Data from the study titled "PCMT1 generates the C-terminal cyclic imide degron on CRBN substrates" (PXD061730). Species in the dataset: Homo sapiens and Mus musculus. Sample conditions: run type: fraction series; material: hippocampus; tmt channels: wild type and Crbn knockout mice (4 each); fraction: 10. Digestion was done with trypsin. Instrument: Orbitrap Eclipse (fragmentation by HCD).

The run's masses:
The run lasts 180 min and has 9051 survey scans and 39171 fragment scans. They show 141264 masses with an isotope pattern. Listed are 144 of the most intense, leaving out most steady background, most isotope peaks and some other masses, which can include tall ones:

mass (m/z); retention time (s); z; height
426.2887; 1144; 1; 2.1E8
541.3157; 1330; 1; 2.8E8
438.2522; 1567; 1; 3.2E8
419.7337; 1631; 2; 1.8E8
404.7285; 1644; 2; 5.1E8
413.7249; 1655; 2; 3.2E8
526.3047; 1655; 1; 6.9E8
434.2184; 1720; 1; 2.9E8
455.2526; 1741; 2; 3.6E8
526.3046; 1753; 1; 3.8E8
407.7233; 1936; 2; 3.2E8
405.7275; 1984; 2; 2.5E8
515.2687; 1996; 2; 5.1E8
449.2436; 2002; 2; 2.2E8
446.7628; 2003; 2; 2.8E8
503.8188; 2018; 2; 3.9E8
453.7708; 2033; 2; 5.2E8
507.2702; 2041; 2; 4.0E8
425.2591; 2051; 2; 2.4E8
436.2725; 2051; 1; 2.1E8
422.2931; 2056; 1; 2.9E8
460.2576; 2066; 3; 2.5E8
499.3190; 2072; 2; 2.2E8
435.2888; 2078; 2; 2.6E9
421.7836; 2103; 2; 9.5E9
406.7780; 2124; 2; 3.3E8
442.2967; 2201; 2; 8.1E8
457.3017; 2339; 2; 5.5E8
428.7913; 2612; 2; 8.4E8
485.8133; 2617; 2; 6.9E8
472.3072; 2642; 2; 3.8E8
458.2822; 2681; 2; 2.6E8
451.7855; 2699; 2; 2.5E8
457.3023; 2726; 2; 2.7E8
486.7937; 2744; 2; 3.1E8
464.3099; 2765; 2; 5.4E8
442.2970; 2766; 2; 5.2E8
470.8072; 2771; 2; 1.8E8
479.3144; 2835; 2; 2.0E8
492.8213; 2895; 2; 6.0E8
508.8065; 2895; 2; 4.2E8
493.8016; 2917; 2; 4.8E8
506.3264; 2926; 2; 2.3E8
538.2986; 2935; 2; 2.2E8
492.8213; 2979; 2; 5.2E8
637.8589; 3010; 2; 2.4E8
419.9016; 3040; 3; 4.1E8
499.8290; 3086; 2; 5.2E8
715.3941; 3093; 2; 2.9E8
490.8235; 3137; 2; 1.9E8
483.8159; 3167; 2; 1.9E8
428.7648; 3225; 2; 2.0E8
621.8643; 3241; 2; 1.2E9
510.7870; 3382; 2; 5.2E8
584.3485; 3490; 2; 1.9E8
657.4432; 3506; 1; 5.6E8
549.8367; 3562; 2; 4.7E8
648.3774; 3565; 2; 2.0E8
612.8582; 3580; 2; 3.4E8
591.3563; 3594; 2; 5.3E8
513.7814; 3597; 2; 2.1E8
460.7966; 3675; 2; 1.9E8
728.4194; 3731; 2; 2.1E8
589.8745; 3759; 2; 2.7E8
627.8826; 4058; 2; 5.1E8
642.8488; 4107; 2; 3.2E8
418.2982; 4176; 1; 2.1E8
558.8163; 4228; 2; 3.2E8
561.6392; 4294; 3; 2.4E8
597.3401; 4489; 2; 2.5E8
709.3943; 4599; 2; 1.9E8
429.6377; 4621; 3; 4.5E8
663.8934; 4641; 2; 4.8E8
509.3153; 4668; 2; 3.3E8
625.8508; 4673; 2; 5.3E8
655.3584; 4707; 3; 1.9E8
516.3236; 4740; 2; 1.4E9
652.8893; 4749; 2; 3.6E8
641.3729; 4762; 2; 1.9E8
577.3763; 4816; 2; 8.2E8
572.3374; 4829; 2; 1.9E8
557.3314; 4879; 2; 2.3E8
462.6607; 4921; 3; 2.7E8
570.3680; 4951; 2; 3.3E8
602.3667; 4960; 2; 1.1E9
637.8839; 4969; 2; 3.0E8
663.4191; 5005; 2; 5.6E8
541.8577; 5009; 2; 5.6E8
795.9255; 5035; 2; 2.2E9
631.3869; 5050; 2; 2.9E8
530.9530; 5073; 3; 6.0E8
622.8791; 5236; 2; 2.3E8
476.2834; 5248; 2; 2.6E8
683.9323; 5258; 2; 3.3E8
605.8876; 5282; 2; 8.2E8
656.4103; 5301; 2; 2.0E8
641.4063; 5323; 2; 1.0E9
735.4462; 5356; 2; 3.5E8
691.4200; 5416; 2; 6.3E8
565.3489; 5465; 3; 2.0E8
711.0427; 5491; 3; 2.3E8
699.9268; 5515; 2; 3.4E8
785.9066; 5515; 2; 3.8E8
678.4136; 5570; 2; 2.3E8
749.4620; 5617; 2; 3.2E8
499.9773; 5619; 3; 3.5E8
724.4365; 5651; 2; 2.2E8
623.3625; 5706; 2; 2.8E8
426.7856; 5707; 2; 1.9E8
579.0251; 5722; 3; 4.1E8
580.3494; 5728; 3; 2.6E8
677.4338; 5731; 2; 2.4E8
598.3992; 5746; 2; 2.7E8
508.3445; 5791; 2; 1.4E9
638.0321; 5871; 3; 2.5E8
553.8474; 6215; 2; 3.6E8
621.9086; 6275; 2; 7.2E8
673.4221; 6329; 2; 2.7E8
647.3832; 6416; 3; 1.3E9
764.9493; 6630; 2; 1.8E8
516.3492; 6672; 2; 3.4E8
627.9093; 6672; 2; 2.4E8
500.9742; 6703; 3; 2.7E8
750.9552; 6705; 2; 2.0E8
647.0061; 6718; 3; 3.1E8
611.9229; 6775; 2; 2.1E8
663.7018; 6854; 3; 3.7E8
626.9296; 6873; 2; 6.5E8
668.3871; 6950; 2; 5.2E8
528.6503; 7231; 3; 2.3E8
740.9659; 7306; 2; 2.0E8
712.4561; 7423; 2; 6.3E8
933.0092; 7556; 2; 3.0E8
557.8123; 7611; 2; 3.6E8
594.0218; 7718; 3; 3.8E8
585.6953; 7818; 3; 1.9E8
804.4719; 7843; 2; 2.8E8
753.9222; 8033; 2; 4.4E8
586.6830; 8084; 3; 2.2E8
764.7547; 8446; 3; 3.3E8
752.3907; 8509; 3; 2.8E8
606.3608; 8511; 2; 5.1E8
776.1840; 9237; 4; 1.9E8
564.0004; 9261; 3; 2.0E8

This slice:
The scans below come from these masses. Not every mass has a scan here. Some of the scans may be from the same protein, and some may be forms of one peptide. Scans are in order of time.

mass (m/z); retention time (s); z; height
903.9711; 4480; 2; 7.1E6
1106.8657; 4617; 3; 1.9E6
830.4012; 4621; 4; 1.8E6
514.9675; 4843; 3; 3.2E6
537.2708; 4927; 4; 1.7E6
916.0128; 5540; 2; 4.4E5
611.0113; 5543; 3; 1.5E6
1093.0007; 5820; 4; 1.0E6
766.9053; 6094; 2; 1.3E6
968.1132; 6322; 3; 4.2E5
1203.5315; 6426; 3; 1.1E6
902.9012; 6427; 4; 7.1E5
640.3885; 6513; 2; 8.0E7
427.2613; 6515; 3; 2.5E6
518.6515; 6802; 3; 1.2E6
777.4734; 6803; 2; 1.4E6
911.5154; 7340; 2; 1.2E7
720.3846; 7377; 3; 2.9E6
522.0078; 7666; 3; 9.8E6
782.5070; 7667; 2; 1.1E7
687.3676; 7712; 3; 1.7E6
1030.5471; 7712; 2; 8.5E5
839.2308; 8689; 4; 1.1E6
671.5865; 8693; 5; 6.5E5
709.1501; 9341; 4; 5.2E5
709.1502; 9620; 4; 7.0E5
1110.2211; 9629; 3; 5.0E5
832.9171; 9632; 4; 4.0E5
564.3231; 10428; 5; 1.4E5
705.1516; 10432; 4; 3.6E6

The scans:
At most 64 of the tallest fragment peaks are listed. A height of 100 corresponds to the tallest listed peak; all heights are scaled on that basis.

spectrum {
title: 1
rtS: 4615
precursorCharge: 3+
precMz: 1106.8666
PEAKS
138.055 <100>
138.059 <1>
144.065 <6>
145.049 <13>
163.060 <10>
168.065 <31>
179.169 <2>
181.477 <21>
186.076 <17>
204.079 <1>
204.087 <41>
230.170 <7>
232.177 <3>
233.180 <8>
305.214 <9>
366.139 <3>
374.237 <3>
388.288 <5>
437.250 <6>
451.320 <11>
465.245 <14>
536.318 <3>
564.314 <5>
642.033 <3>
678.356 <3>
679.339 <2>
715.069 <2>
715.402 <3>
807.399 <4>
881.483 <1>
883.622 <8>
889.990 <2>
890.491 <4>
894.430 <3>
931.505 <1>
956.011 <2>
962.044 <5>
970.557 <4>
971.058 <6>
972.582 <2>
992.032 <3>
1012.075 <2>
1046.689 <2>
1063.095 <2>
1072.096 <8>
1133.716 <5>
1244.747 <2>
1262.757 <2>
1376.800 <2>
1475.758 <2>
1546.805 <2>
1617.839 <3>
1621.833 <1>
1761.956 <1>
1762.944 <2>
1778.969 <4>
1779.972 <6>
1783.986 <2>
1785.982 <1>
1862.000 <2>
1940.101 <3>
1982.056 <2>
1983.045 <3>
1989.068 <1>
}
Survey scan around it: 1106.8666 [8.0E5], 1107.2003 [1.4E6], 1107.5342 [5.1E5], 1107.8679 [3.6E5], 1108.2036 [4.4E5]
Ion assignments:
138.055: oxonium HexNAc fragment
204.087: oxonium HexNAc
168.065: oxonium HexNAc-2H2O
186.076: oxonium HexNAc-H2O
465.245: b1
451.320: y1
305.214: tag ion
1072.096: Y1++
883.622: y2
971.058: Y0++ isotope
437.250: a1
144.065: oxonium HexNAc fragment
1133.716: y4
564.314: b2
970.557: Y0++
807.399: b4
366.139: oxonium HexHexNAc
536.318: a2
894.430: b5
678.356: b3
1940.101: Y0
715.402: Y1+++ isotope
1262.757: y5
1046.689: y3
1376.800: y6
1244.747: y5-H2O
715.069: Y1+++
Best candidate: [TMTpro]-C[Carbamidomethyl]VN[Glycan:HexNAc2Hex6]ESYK[TMTpro]K[TMTpro]
Assignment confidence: 90%
Competing matches: none found

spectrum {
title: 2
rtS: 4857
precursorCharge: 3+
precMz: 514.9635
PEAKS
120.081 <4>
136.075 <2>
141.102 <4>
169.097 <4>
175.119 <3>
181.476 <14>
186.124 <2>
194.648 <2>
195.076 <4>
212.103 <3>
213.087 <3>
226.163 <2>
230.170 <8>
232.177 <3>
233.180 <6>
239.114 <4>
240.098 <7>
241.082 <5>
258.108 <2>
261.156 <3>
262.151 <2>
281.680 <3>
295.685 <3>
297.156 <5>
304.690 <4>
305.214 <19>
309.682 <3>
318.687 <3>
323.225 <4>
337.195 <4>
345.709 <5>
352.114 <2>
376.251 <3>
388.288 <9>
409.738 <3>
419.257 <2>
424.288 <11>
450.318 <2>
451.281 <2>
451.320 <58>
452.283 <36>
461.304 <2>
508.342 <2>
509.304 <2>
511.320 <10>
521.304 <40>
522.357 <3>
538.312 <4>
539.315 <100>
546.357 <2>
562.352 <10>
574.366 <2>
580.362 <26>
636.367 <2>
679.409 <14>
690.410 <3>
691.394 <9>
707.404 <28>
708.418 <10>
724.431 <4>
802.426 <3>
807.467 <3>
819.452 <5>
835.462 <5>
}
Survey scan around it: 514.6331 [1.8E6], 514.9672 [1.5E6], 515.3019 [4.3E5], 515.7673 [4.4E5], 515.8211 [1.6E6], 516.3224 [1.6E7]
Ion assignments:
539.315: b2
451.320: y1
521.304: b2-H2O
452.283: b1
707.404: b4
580.362: y2
305.214: tag ion
679.409: a4
424.288: a1
708.418: y3
562.352: y2-H2O
511.320: a2
691.394: y3-NH3
240.098: internal QE-H2O
835.462: b5
345.709: y3-H2O++
819.452: y4-NH3
297.156: internal PAQ
141.102: internal PA-CO
120.081: immonium F
169.097: internal PA
690.410: y3-H2O
807.467: a5
281.680: y2-H2O++
409.738: y4-H2O++
226.163: y1++
636.367: b3
258.108: internal QE
Best candidate: [TMTpro]-FSPAQQEK[TMTpro]
Assignment confidence: 99%
Competing matches: none found

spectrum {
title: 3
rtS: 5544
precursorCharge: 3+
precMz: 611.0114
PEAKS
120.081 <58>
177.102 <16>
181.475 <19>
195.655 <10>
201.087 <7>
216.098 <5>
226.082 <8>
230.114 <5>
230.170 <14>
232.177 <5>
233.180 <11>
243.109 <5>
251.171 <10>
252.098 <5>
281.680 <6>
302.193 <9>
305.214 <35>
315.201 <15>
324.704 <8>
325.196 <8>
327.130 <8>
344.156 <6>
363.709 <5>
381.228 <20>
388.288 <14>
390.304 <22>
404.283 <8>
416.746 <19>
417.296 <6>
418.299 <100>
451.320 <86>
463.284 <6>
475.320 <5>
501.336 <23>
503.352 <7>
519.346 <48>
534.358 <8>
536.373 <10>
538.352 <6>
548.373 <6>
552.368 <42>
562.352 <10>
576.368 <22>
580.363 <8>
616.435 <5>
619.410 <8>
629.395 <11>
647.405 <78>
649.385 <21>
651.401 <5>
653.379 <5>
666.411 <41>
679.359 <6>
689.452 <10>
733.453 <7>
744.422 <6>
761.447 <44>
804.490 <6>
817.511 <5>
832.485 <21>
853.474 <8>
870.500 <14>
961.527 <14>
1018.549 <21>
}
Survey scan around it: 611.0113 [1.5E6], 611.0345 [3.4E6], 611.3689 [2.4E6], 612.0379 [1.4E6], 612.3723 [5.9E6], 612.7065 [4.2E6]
Ion assignments:
418.299: b1
451.320: y1
647.405: b3
120.081: immonium F
519.346: b2
761.447: b4
552.368: y2
666.411: y3
305.214: tag ion
501.336: b2-H2O
390.304: a1
1018.549: b7
649.385: y3-NH3
832.485: b5
870.500: y5
961.527: b6
629.395: b3-H2O
324.704: y3-H2O++
853.474: y5-NH3
534.358: y2-H2O
619.410: a3
325.196: y3-NH3++
733.453: a4
201.087: internal AE
804.490: a5
344.156: internal TQN
744.422: b4-NH3
216.098: internal NT
243.109: internal QN
230.114: internal TQ
Best candidate: [TMTpro]-ITQNAEGFNTK[TMTpro]
Assignment confidence: 99%
Competing matches: none found

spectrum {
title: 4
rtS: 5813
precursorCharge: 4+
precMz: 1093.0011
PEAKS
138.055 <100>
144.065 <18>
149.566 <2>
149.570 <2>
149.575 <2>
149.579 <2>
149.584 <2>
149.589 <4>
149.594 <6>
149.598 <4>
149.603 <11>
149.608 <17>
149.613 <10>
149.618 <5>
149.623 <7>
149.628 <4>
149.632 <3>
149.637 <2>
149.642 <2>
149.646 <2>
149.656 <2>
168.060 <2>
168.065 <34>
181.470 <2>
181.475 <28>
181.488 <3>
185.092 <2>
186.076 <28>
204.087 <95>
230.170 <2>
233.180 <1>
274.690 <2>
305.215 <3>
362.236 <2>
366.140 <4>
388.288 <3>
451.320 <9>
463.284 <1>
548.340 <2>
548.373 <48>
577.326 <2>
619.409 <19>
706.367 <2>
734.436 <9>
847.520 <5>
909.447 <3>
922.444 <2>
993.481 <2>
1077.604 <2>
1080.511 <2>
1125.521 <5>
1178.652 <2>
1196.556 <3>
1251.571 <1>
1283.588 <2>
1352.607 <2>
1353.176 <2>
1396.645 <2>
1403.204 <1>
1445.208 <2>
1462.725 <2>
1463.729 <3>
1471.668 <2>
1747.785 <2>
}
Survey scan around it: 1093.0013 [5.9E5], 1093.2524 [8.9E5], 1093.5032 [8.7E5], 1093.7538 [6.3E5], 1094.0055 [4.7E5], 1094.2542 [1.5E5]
Ion assignments: none
Best candidate: not identified

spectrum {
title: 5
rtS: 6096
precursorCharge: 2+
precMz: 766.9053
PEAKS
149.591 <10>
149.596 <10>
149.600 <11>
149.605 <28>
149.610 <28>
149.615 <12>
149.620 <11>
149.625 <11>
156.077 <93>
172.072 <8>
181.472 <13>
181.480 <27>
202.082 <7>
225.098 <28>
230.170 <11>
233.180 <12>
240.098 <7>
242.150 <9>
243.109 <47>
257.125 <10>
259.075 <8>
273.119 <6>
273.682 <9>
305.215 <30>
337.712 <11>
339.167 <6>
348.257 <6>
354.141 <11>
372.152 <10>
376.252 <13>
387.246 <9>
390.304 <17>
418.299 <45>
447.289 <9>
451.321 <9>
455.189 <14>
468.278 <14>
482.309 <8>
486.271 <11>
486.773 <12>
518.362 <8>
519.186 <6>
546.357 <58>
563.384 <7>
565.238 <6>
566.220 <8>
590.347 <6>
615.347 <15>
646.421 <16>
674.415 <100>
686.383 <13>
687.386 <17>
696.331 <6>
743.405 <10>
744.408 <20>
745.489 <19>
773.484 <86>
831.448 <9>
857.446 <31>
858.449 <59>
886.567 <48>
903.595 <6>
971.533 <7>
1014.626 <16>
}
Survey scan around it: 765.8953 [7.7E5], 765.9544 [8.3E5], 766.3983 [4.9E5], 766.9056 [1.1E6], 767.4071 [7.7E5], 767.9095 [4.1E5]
Ion assignments:
674.415: b3
156.077: y1
773.484: b4
546.357: b2
886.567: b5
243.109: y2
418.299: b1
305.215: tag ion
225.098: y2-H2O
745.489: a4
390.304: a1
646.421: a3
1014.626: b6
455.189: y4-CH4SO
354.141: y3-H2O
372.152: y3
257.125: internal QQ
242.150: internal LQ
518.362: a2
696.331: y6-CH4SO
519.186: y4
Best candidate: [TMTpro]-LQQVLQM[Oxidation]ESH
Assignment confidence: 99%
Competing matches: none found

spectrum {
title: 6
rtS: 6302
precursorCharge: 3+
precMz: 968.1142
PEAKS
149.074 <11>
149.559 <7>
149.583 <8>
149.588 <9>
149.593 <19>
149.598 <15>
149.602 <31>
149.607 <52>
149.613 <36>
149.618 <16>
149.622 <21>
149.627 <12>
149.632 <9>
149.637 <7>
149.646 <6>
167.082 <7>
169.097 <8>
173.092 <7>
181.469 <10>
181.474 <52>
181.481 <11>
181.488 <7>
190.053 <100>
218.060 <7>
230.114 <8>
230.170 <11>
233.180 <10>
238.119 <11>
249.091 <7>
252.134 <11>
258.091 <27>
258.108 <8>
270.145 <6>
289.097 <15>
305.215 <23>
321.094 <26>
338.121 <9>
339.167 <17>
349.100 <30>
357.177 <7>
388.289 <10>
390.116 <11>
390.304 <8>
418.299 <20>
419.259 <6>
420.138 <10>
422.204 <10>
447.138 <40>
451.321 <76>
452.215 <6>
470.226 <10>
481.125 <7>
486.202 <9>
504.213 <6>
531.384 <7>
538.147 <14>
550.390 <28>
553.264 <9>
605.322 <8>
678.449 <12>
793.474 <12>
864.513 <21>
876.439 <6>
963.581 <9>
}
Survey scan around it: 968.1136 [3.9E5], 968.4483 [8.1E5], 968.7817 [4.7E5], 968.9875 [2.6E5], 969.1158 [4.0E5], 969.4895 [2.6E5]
Ion assignments:
190.053: b1
451.321: y1
349.100: internal MC[Carbamidomethyl]G
550.390: y2
321.094: b2
305.215: tag ion
864.513: y5
339.167: internal QEV-H2O
289.097: internal C[Carbamidomethyl]GA
538.147: b4
793.474: y4
678.449: y3
252.134: internal PAT-H2O
420.138: internal MC[Carbamidomethyl]GA
470.226: internal PATAE
963.581: y6
357.177: internal QEV
481.125: b3
504.213: internal PSATM[Oxidation]
270.145: internal PAT
Best candidate: [Acetyl]-M[Oxidation]MC[Carbamidomethyl]GAPSATM[Oxidation]PATAETQEVADQVK[TMTpro]
Assignment confidence: 80%
Competing matches: [Acetyl]-MM[Oxidation]C[Carbamidomethyl]GAPSATM[Oxidation]PATAETQEVADQVK[TMTpro] [10%]
Same sequence; the site is what is uncertain.

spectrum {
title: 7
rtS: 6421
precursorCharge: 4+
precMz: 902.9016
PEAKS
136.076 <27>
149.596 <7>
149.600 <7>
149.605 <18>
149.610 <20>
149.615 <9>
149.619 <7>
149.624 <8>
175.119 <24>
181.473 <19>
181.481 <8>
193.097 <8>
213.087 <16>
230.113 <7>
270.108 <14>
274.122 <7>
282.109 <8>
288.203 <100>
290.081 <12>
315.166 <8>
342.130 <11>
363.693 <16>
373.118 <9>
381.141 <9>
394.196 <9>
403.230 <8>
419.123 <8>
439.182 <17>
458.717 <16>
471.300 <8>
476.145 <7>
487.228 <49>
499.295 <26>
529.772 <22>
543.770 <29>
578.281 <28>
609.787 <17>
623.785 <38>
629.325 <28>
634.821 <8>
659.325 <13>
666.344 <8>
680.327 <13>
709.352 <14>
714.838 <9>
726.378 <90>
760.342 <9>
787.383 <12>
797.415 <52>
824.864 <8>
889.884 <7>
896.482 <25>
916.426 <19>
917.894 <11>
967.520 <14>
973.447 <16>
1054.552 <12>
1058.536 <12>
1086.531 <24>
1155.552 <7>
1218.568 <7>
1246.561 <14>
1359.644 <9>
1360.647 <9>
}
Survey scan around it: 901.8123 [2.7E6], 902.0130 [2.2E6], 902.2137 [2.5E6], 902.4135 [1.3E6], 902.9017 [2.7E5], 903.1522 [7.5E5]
Ion assignments:
288.203: y2
726.378: y6
797.415: y7
487.228: b6++
623.785: b8++
543.770: b7++
629.325: y5
136.076: immonium Y
499.295: b2
896.482: y8
1086.531: b7
175.119: y1
916.426: b5
439.182: internal PPED
213.087: internal PD
363.693: y6++
458.717: b5++
973.447: b6
709.352: y6-NH3
967.520: y9
270.108: internal GPD
1246.561: b8
680.327: b9++
659.325: b3
787.383: b4
290.081: internal C[Carbamidomethyl]E
1054.552: y10
1058.536: a7
917.894: b13++
342.130: internal PED
373.118: internal PDC[Carbamidomethyl]
760.342: b10++
394.196: b4++
1360.647: b9 isotope
1359.644: b9
419.123: internal C[Carbamidomethyl]EE
471.300: a2
315.166: y5++
824.864: b11++
403.230: y3
476.145: internal C[Carbamidomethyl]EEG
1218.568: a8
274.122: internal LC[Carbamidomethyl]
Best candidate: [TMTpro]-GHC[Carbamidomethyl]QEGLC[Carbamidomethyl]IC[Carbamidomethyl]EEGYQGPDC[Carbamidomethyl]SAVAPPEDLR
Assignment confidence: 99%
Competing matches: none found

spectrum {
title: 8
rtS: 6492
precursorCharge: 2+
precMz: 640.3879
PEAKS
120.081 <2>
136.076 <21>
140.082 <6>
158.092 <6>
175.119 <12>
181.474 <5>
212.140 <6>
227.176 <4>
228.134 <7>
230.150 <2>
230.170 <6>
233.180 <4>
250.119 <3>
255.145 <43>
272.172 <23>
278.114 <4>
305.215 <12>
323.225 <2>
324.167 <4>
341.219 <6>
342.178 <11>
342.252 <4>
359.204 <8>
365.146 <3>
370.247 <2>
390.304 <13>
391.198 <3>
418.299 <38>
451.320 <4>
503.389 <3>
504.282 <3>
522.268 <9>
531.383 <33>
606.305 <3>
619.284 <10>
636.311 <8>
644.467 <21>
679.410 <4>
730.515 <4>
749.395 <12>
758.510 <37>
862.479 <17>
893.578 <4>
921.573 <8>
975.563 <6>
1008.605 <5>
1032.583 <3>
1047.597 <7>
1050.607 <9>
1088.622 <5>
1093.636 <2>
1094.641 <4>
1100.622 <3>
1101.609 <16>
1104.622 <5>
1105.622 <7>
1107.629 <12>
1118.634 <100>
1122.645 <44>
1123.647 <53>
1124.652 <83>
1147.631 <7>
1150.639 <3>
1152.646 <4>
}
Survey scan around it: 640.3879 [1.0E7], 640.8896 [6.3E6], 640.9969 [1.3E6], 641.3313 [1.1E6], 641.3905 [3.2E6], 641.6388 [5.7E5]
Ion assignments:
255.145: y2-NH3
418.299: b1
758.510: b4
531.383: b2
272.172: y2
644.467: b3
136.076: immonium Y
862.479: y7
390.304: a1
305.215: tag ion
749.395: y6
175.119: y1
342.178: y3-NH3
619.284: y5-NH3
522.268: y4
359.204: y3
636.311: y5
921.573: b5
228.134: internal LN
341.219: internal ILN
158.092: y1-NH3
1088.622: b7-NH3
1008.605: b6
278.114: internal NY
227.176: internal IL
893.578: a5
730.515: a4
391.198: internal LNY
503.389: a2
504.282: internal ILNY
250.119: internal NY-CO
365.146: internal NYS
Best candidate: [TMTpro]-LILNYSPR
Assignment confidence: 99%
Competing matches: none found

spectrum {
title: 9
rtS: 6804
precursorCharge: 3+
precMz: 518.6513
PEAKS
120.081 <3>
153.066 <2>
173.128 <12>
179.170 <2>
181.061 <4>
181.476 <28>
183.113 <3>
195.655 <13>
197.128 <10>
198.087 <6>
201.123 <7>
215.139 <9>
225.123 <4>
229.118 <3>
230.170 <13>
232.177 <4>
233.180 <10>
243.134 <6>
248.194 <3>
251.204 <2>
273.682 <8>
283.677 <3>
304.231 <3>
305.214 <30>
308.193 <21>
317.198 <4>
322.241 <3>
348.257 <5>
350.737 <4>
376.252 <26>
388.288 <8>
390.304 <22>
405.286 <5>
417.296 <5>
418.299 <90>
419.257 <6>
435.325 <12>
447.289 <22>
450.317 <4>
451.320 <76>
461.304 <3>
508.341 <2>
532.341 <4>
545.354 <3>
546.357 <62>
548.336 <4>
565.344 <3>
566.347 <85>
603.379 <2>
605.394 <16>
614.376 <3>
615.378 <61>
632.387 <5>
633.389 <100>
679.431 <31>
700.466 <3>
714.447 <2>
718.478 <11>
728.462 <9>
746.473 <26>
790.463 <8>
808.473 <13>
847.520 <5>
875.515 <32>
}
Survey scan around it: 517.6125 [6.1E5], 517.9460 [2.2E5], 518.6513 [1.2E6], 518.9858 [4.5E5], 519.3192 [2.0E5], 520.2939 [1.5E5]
Ion assignments:
633.389: b3
418.299: b1
566.347: y2
451.320: y1
546.357: b2
615.378: b3-H2O
875.515: b5
679.431: y3
305.214: tag ion
746.473: b4
390.304: a1
605.394: a3
808.473: y4
173.128: internal SL-CO
718.478: a4
215.139: internal LE-CO
728.462: b4-H2O
790.463: y4-H2O
201.123: internal SL
243.134: internal LE
847.520: a5
225.123: internal LE-H2O
548.336: y2-H2O
229.118: internal LD
283.677: y2++
183.113: internal SL-H2O
Best candidate: [TMTpro]-IQSLELDK[TMTpro]
Assignment confidence: 99%
Competing matches: none found

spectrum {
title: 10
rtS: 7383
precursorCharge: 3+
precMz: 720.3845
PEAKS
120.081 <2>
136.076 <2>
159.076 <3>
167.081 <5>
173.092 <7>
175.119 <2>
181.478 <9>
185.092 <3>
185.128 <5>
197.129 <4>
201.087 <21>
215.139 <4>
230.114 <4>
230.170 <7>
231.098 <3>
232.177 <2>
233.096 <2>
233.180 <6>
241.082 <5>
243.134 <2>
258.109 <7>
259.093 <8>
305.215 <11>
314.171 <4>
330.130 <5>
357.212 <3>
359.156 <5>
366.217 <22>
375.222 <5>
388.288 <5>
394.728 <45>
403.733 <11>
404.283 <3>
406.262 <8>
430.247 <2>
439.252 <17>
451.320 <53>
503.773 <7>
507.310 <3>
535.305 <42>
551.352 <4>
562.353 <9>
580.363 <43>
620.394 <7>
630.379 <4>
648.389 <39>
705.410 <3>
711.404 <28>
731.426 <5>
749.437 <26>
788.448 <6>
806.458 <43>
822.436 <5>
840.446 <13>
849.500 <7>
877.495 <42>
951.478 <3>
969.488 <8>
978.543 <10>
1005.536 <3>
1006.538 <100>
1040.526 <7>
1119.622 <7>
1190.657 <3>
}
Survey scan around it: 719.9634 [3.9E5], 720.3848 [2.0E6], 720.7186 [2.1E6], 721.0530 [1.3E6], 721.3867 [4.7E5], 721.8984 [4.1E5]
Ion assignments:
1006.538: b7
451.320: y1
580.363: y2
806.458: b5
877.495: b6
535.305: b2
648.389: b3
711.404: y3
749.437: b4
201.087: internal AE
840.446: y4
305.215: tag ion
978.543: a7
562.353: y2-H2O
406.262: b1
969.488: y5
259.093: internal EE
258.109: internal GAE
849.500: a6
173.092: internal AE-CO
1119.622: b8
620.394: a3
1040.526: y6
788.448: b5-H2O
241.082: internal EE-H2O
731.426: b4-H2O
359.156: internal TGAE
185.128: internal IA
330.130: internal AEE
822.436: y4-H2O
197.129: internal IT-H2O
215.139: internal IT
630.379: b3-H2O
230.114: internal TGA
314.171: internal AEI
159.076: internal TG
507.310: a2
951.478: y5-H2O
231.098: internal EE-CO
1190.657: b9
243.134: internal EI
Best candidate: [TMTpro]-TEITGAEIAEEMEK[TMTpro]
Assignment confidence: 99%
Competing matches: none found

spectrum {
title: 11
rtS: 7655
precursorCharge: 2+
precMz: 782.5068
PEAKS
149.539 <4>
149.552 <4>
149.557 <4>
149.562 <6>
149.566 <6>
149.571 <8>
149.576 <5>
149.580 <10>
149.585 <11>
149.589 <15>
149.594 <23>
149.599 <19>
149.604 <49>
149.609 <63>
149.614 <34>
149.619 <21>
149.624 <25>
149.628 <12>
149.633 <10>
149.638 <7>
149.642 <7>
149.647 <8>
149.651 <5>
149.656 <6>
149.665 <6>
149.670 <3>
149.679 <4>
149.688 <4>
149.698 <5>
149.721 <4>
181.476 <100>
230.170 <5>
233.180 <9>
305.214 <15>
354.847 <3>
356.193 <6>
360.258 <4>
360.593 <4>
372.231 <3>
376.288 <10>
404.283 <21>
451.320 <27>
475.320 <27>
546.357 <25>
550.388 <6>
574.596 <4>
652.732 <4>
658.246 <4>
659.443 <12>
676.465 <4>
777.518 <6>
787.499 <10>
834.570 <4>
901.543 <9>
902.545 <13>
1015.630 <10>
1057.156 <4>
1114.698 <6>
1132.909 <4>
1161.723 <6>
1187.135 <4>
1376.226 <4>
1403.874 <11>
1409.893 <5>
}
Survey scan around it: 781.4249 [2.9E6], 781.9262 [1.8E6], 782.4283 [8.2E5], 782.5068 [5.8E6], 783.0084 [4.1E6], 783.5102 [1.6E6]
Ion assignments:
475.320: b2
451.320: y1
546.357: b3
404.283: b1
305.214: tag ion
659.443: b4
376.288: a1
787.499: b5
901.543: b6
550.388: y2
777.518: y4
Best candidate: [TMTpro]-VAALQNLVK[TMTpro]
Assignment confidence: 99%
Competing matches: none found

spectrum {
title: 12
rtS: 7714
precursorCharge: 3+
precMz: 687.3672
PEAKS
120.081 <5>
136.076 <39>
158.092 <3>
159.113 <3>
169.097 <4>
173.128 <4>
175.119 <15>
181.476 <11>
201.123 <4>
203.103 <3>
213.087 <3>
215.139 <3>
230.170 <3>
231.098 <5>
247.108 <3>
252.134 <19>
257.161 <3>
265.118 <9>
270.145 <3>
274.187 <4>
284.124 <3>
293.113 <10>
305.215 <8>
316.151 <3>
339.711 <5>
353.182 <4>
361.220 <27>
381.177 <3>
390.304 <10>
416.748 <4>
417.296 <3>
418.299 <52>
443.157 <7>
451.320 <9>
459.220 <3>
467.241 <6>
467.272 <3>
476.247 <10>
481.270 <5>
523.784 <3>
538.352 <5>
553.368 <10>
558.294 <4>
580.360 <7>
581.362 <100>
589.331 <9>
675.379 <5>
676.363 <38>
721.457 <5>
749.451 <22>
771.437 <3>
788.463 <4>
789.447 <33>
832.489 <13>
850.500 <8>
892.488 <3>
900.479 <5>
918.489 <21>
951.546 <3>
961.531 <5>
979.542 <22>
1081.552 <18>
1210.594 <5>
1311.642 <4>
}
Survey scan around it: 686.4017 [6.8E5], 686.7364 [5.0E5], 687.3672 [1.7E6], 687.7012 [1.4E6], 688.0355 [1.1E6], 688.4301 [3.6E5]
Ion assignments:
581.362: b2
418.299: b1
136.076: immonium Y
676.363: y6
789.447: y7
361.220: y3
979.542: b6
749.451: b4
918.489: y8
252.134: internal PAT-H2O
1081.552: y9
175.119: y1
832.489: b5-H2O
476.247: y4
390.304: a1
553.368: a2
293.113: internal EY
589.331: y5
265.118: internal EY-CO
850.500: b5
305.215: tag ion
1210.594: y10
231.098: internal TE
961.531: b6-H2O
721.457: a4
900.479: y8-H2O
201.123: internal IS
1311.642: y11
173.128: internal IS-CO
169.097: internal PA
274.187: y2
316.151: internal SLN[Deamidated]
270.145: internal PAT
951.546: a6
213.087: internal TE-H2O
771.437: y7-H2O
257.161: y2-NH3
459.220: y4-NH3
203.103: internal TE-CO
158.092: y1-NH3
Best candidate: [TMTpro]-LYPATEYEISLN[Deamidated]SVR
Assignment confidence: 99%
Competing matches: none found

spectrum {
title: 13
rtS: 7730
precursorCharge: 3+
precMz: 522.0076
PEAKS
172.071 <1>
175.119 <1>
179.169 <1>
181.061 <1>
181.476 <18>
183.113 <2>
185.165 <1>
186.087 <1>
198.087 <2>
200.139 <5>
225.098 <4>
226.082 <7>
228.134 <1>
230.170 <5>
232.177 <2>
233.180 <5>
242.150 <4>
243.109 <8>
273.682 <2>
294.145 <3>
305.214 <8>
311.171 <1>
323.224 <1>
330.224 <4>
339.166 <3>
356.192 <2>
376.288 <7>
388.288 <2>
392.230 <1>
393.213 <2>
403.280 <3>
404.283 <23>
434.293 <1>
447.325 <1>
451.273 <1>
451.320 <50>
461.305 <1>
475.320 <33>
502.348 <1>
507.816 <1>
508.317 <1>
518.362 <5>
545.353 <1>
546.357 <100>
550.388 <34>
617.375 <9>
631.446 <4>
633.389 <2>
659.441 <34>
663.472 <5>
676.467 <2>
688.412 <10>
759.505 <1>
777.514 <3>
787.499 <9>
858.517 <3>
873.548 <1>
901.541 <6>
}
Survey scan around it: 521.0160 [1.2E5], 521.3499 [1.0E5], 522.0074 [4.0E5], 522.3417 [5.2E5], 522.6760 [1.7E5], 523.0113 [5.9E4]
Same neutral mass as scan 11, in a different charge state. Recurring here: scan 11's b2, b3, b4, b5, b6, y1, y2 and y4.
Ion assignments:
546.357: b3
451.320: y1
659.441: b4
550.388: y2
475.320: b2
404.283: b1
787.499: b5
305.214: tag ion
243.109: internal QN
376.288: a1
901.541: b6
518.362: a3
200.139: internal NL-CO
663.472: y3
631.446: a4
242.150: internal LQ
777.514: y4
356.192: internal LQN
447.325: a2
759.505: y4-H2O
873.548: a6
228.134: internal NL
434.293: y1-NH3
545.353: y7++
Best candidate: [TMTpro]-VAALQNLVK[TMTpro]
Assignment confidence: 99%
Competing matches: none found

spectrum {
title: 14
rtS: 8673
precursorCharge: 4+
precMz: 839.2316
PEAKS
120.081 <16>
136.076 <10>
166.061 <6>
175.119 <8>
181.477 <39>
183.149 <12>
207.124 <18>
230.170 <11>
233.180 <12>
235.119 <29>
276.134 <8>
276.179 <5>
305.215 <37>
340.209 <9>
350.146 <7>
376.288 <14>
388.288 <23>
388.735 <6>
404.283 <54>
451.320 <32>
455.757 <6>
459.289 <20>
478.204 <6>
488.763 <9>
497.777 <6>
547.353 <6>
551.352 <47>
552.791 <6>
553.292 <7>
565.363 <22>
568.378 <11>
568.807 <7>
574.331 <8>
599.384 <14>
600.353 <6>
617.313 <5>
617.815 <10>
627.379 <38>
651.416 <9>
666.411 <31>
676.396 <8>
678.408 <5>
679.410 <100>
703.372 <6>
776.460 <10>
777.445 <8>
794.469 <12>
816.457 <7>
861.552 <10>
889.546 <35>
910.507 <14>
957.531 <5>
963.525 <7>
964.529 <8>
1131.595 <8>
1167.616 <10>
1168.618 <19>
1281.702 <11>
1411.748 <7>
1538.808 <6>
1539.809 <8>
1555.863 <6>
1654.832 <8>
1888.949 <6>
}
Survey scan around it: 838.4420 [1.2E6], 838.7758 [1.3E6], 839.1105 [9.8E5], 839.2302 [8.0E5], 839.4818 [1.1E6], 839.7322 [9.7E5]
Ion assignments:
679.410: b3
404.283: b1
551.352: b2
305.215: tag ion
889.546: b5
451.320: y1
666.411: y3
235.119: internal PH
565.363: y2
207.124: internal PH-CO
120.081: immonium F
376.288: a1
910.507: internal PHENK[TMTpro]
794.469: y4
136.076: immonium Y
861.552: a5
776.460: b4
651.416: a3
777.445: y4-NH3
1131.595: y7
276.134: internal FQ
676.396: internal ENK[TMTpro]
547.353: y2-H2O
388.735: y4-H2O++
478.204: internal PHEN
1555.863: y11
600.353: b10+++
957.531: y5
Best candidate: [TMTpro]-VFQPLPHENK[TMTpro]PLTLSSYQTNK[TMTpro]
Assignment confidence: 99%
Competing matches: none found

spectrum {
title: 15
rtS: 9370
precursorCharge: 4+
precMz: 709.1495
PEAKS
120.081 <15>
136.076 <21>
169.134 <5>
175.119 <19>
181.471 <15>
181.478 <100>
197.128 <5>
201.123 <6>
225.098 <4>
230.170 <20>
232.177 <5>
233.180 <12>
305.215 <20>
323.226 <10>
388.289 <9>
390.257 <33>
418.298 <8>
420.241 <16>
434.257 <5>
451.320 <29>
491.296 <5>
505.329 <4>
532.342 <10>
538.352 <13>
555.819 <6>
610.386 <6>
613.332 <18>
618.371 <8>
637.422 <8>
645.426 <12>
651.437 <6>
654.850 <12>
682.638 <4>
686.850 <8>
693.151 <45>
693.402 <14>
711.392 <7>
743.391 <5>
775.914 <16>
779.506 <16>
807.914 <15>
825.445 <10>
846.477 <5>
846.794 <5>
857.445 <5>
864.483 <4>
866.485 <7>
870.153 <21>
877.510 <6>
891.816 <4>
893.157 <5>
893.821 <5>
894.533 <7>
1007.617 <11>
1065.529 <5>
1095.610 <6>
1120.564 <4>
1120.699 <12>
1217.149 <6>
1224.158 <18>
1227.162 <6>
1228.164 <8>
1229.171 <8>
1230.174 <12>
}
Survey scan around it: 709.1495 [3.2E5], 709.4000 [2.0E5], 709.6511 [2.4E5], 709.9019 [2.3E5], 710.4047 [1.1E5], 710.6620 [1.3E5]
Ion assignments:
693.151: prec-CH4SO++++
390.257: y4++
305.215: tag ion
175.119: y1
613.332: b5++
779.506: y4
420.241: b1
807.914: b8++
693.402: prec-CH4SO++++ isotope
1120.699: y7
1007.617: y6
686.850: b6++
894.533: y5
555.819: b4++
877.510: y5-NH3
610.386: y8++
857.445: b9++
491.296: b3++
743.391: b7++
Best candidate: [TMTpro]-DK[TMTpro]EEDM[Oxidation]LEVLLDATK[TMTpro]R
Assignment confidence: 99%
Competing matches: none found

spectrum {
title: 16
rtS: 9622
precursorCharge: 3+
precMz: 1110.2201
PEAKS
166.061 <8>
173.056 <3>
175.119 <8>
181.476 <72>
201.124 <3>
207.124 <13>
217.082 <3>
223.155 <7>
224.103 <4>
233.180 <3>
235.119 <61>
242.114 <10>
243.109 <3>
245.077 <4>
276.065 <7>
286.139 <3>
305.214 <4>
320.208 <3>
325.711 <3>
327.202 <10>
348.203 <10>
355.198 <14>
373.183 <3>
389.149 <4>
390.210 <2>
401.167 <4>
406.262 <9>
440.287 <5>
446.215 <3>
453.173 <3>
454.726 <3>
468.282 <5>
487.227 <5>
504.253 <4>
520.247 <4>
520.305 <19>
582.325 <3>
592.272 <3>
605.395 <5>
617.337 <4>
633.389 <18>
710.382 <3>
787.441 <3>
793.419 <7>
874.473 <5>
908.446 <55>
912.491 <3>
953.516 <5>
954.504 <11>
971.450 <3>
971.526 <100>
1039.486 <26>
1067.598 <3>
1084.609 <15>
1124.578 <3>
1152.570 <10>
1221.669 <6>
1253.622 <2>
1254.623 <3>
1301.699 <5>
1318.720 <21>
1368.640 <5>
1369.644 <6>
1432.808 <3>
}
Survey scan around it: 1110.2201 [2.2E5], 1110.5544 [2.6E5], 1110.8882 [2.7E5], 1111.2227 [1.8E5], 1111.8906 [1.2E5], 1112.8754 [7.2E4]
Ion assignments:
971.526: y9
235.119: internal PH
908.446: b5
1039.486: b6
1318.720: y12
520.305: b2
633.389: b3
1084.609: y10
355.198: internal IPSG
207.124: internal PH-CO
954.504: y9-NH3
1152.570: b7
348.203: internal LPH
242.114: internal PSG
406.262: b1
175.119: y1
793.419: b4
276.065: internal C[Carbamidomethyl]D
1369.644: b9 isotope
1221.669: y11
953.516: y9-H2O
487.227: y4-NH3
874.473: y8
1368.640: b9
468.282: internal PSGII
605.395: a3
1301.699: y12-NH3
305.214: tag ion
504.253: y4
245.077: internal DE
389.149: internal LC[Carbamidomethyl]D
401.167: internal DLGD
224.103: internal PSG-H2O
617.337: y5
243.109: internal NQ
1124.578: a7
373.183: y3-NH3
1254.623: b8 isotope
582.325: internal PSGIIN
787.441: y7
286.139: internal DLG
217.082: internal TD
173.056: internal GD
1253.622: b8
390.210: y3
Best candidate: [TMTpro]-TNLC[Carbamidomethyl]DMITDLGDDELPHIPSGIINQSR
Assignment confidence: 99%
Competing matches: none found

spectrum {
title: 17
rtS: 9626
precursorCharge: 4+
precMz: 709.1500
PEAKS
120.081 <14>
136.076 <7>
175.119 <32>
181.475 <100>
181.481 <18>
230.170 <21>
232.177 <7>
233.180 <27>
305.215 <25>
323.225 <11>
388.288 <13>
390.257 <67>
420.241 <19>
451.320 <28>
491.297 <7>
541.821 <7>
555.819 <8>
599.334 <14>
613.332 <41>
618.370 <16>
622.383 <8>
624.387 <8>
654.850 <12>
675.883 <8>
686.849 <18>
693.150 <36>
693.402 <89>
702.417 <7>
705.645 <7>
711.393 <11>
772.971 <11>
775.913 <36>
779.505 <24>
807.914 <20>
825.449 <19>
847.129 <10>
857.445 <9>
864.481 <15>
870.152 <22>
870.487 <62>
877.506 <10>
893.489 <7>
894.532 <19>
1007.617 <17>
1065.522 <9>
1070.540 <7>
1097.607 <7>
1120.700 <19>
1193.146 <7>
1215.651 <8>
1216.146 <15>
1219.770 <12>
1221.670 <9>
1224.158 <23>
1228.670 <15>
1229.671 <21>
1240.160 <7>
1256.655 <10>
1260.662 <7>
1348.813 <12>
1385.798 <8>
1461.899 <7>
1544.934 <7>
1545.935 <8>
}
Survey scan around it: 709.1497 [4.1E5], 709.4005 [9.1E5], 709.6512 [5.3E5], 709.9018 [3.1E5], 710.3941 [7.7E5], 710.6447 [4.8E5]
The same precursor as scan 15, but 4 min later. Shared peaks include scan 15's b8++, b9++, y1, y4, y4++, y5, y6 and y7.
Ion assignments:
693.402: prec-CH4SO++++ isotope
390.257: y4++
613.332: b5++
693.150: prec-CH4SO++++
175.119: y1
305.215: tag ion
779.505: y4
807.914: b8++
1120.700: y7
894.532: y5
420.241: b1
686.849: b6++
1007.617: y6
1219.770: y8
1348.813: y9
877.506: y5-NH3
857.445: b9++
555.819: b4++
1545.935: y11-CH4SO isotope
1461.899: y10
491.297: b3++
1544.934: y11-CH4SO
Best candidate: [TMTpro]-DK[TMTpro]EEDM[Oxidation]LEVLLDATK[TMTpro]R
Assignment confidence: 99%
Competing matches: none found

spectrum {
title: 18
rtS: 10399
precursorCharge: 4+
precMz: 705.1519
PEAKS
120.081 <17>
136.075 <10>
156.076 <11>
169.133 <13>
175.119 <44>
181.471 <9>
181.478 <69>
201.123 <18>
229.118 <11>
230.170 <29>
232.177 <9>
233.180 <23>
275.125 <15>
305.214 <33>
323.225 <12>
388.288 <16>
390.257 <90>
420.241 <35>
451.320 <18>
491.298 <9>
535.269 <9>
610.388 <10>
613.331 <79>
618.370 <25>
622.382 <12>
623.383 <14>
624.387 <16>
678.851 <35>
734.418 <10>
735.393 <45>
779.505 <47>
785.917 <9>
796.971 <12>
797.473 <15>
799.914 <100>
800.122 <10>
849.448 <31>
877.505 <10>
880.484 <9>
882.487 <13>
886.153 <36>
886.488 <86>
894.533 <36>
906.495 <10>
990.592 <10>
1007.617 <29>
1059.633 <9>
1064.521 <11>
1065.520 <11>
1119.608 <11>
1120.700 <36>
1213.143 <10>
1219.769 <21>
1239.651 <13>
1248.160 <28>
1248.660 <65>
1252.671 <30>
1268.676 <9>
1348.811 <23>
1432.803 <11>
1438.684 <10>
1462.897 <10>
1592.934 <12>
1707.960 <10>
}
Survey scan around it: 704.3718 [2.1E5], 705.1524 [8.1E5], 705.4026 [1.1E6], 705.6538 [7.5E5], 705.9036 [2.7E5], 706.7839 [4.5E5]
Relative to scan 15, this peptide measures about 15.99 Da lighter. Shared peaks include scan 15's b5++, y1, y4, y4++, y5, y6, y7 and y8++. Moved by the same mass, divided by the ion's charge: that scan's b6++ to 678.851, b7++ to 735.393, b8++ to 799.914, b9++ to 849.448.
Ion assignments:
799.914: b8++
390.257: y4++
613.331: b5++
779.505: y4
735.393: b7++
175.119: y1
1120.700: y7
894.533: y5
678.851: b6++
420.241: b1
305.214: tag ion
849.448: b9++
1007.617: y6
1348.811: y9
1219.769: y8
201.123: internal EV-CO
797.473: y11++ isotope
796.971: y11++
1592.934: y11
229.118: internal EV
610.388: y8++
877.505: y5-NH3
990.592: y6-NH3
800.122: y15+++
1707.960: y12
491.298: b3++
Best candidate: [TMTpro]-DK[TMTpro]EEDMLEVLLDATK[TMTpro]R
Assignment confidence: 99%
Competing matches: none found

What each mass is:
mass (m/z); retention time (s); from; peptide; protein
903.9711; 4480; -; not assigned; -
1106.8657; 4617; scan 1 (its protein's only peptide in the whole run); [TMTpro]-C[Carbamidomethyl]VN[Glycan:HexNAc2Hex6]ESYK[TMTpro]K[TMTpro]; Ppt1 (rests on one peptide)
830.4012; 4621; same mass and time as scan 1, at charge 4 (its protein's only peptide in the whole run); [TMTpro]-C[Carbamidomethyl]VN[Glycan:HexNAc2Hex6]ESYK[TMTpro]K[TMTpro]; Ppt1 (rests on one peptide)
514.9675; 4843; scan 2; [TMTpro]-FSPAQQEK[TMTpro]; Gapvd1
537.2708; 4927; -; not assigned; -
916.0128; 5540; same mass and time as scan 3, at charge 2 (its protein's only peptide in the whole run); [TMTpro]-ITQNAEGFNTK[TMTpro]; Atp8a2 (rests on one peptide)
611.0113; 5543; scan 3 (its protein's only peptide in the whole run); [TMTpro]-ITQNAEGFNTK[TMTpro]; Atp8a2 (rests on one peptide)
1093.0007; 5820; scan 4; not assigned; -
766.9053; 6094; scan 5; [TMTpro]-LQQVLQM[Oxidation]ESH; Kpnb1
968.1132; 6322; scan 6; [Acetyl]-M[Oxidation]MC[Carbamidomethyl]GAPSATM[Oxidation]PATAETQEVADQVK[TMTpro] (site uncertain); Cstb
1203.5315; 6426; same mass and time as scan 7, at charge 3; [TMTpro]-GHC[Carbamidomethyl]QEGLC[Carbamidomethyl]IC[Carbamidomethyl]EEGYQGPDC[Carbamidomethyl]SAVAPPEDLR; Tnr
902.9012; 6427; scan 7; [TMTpro]-GHC[Carbamidomethyl]QEGLC[Carbamidomethyl]IC[Carbamidomethyl]EEGYQGPDC[Carbamidomethyl]SAVAPPEDLR; Tnr
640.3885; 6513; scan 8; [TMTpro]-LILNYSPR; Tnr
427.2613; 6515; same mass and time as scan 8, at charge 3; [TMTpro]-LILNYSPR; Tnr
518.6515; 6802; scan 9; [TMTpro]-IQSLELDK[TMTpro]; Asap1
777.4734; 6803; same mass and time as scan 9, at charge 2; [TMTpro]-IQSLELDK[TMTpro]; Asap1
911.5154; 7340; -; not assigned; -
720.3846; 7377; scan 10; [TMTpro]-TEITGAEIAEEMEK[TMTpro]; Asap1
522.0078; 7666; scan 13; [TMTpro]-VAALQNLVK[TMTpro]; Kpnb1
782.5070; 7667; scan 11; [TMTpro]-VAALQNLVK[TMTpro]; Kpnb1
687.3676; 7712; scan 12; [TMTpro]-LYPATEYEISLN[Deamidated]SVR; Tnr
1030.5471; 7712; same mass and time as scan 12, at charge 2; [TMTpro]-LYPATEYEISLN[Deamidated]SVR; Tnr
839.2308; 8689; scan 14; [TMTpro]-VFQPLPHENK[TMTpro]PLTLSSYQTNK[TMTpro]; Cstb
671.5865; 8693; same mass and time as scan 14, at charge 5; [TMTpro]-VFQPLPHENK[TMTpro]PLTLSSYQTNK[TMTpro]; Cstb
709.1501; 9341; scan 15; [TMTpro]-DK[TMTpro]EEDM[Oxidation]LEVLLDATK[TMTpro]R; Tnr
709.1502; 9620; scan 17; [TMTpro]-DK[TMTpro]EEDM[Oxidation]LEVLLDATK[TMTpro]R; Tnr
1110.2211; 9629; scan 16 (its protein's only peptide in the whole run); [TMTpro]-TNLC[Carbamidomethyl]DMITDLGDDELPHIPSGIINQSR; Strn3 (rests on one peptide)
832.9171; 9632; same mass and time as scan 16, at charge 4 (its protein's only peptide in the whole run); [TMTpro]-TNLC[Carbamidomethyl]DMITDLGDDELPHIPSGIINQSR; Strn3 (rests on one peptide)
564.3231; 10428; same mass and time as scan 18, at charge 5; [TMTpro]-DK[TMTpro]EEDMLEVLLDATK[TMTpro]R; Tnr
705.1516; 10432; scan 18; [TMTpro]-DK[TMTpro]EEDMLEVLLDATK[TMTpro]R; Tnr

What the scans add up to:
- Scans 5, 11 and 13: 2 peptides of Importin subunit beta-1 (Kpnb1, P70168). These scans cover residues 235-243 and 558-567 of its 876 residues.
- Scans 6 and 14: 2 peptides of Cystatin-B (Cstb, Q62426). These scans cover residues 1-24 and 69-89 of its 98 residues.
- Scans 7, 8, 12, 15, 17 and 18: 4 peptides of Tenascin-R (Tnr, Q8BYI9). These scans cover residues 305-333, 804-827 and 923-937 of its 1358 residues.
- Scans 9 and 10: 2 peptides of Arf-GAP with SH3 domain, ANK repeat and PH domain-containing protein 1 (Asap1, Q9QWY8). These scans cover residues 196-209 and 506-513 of its 1147 residues.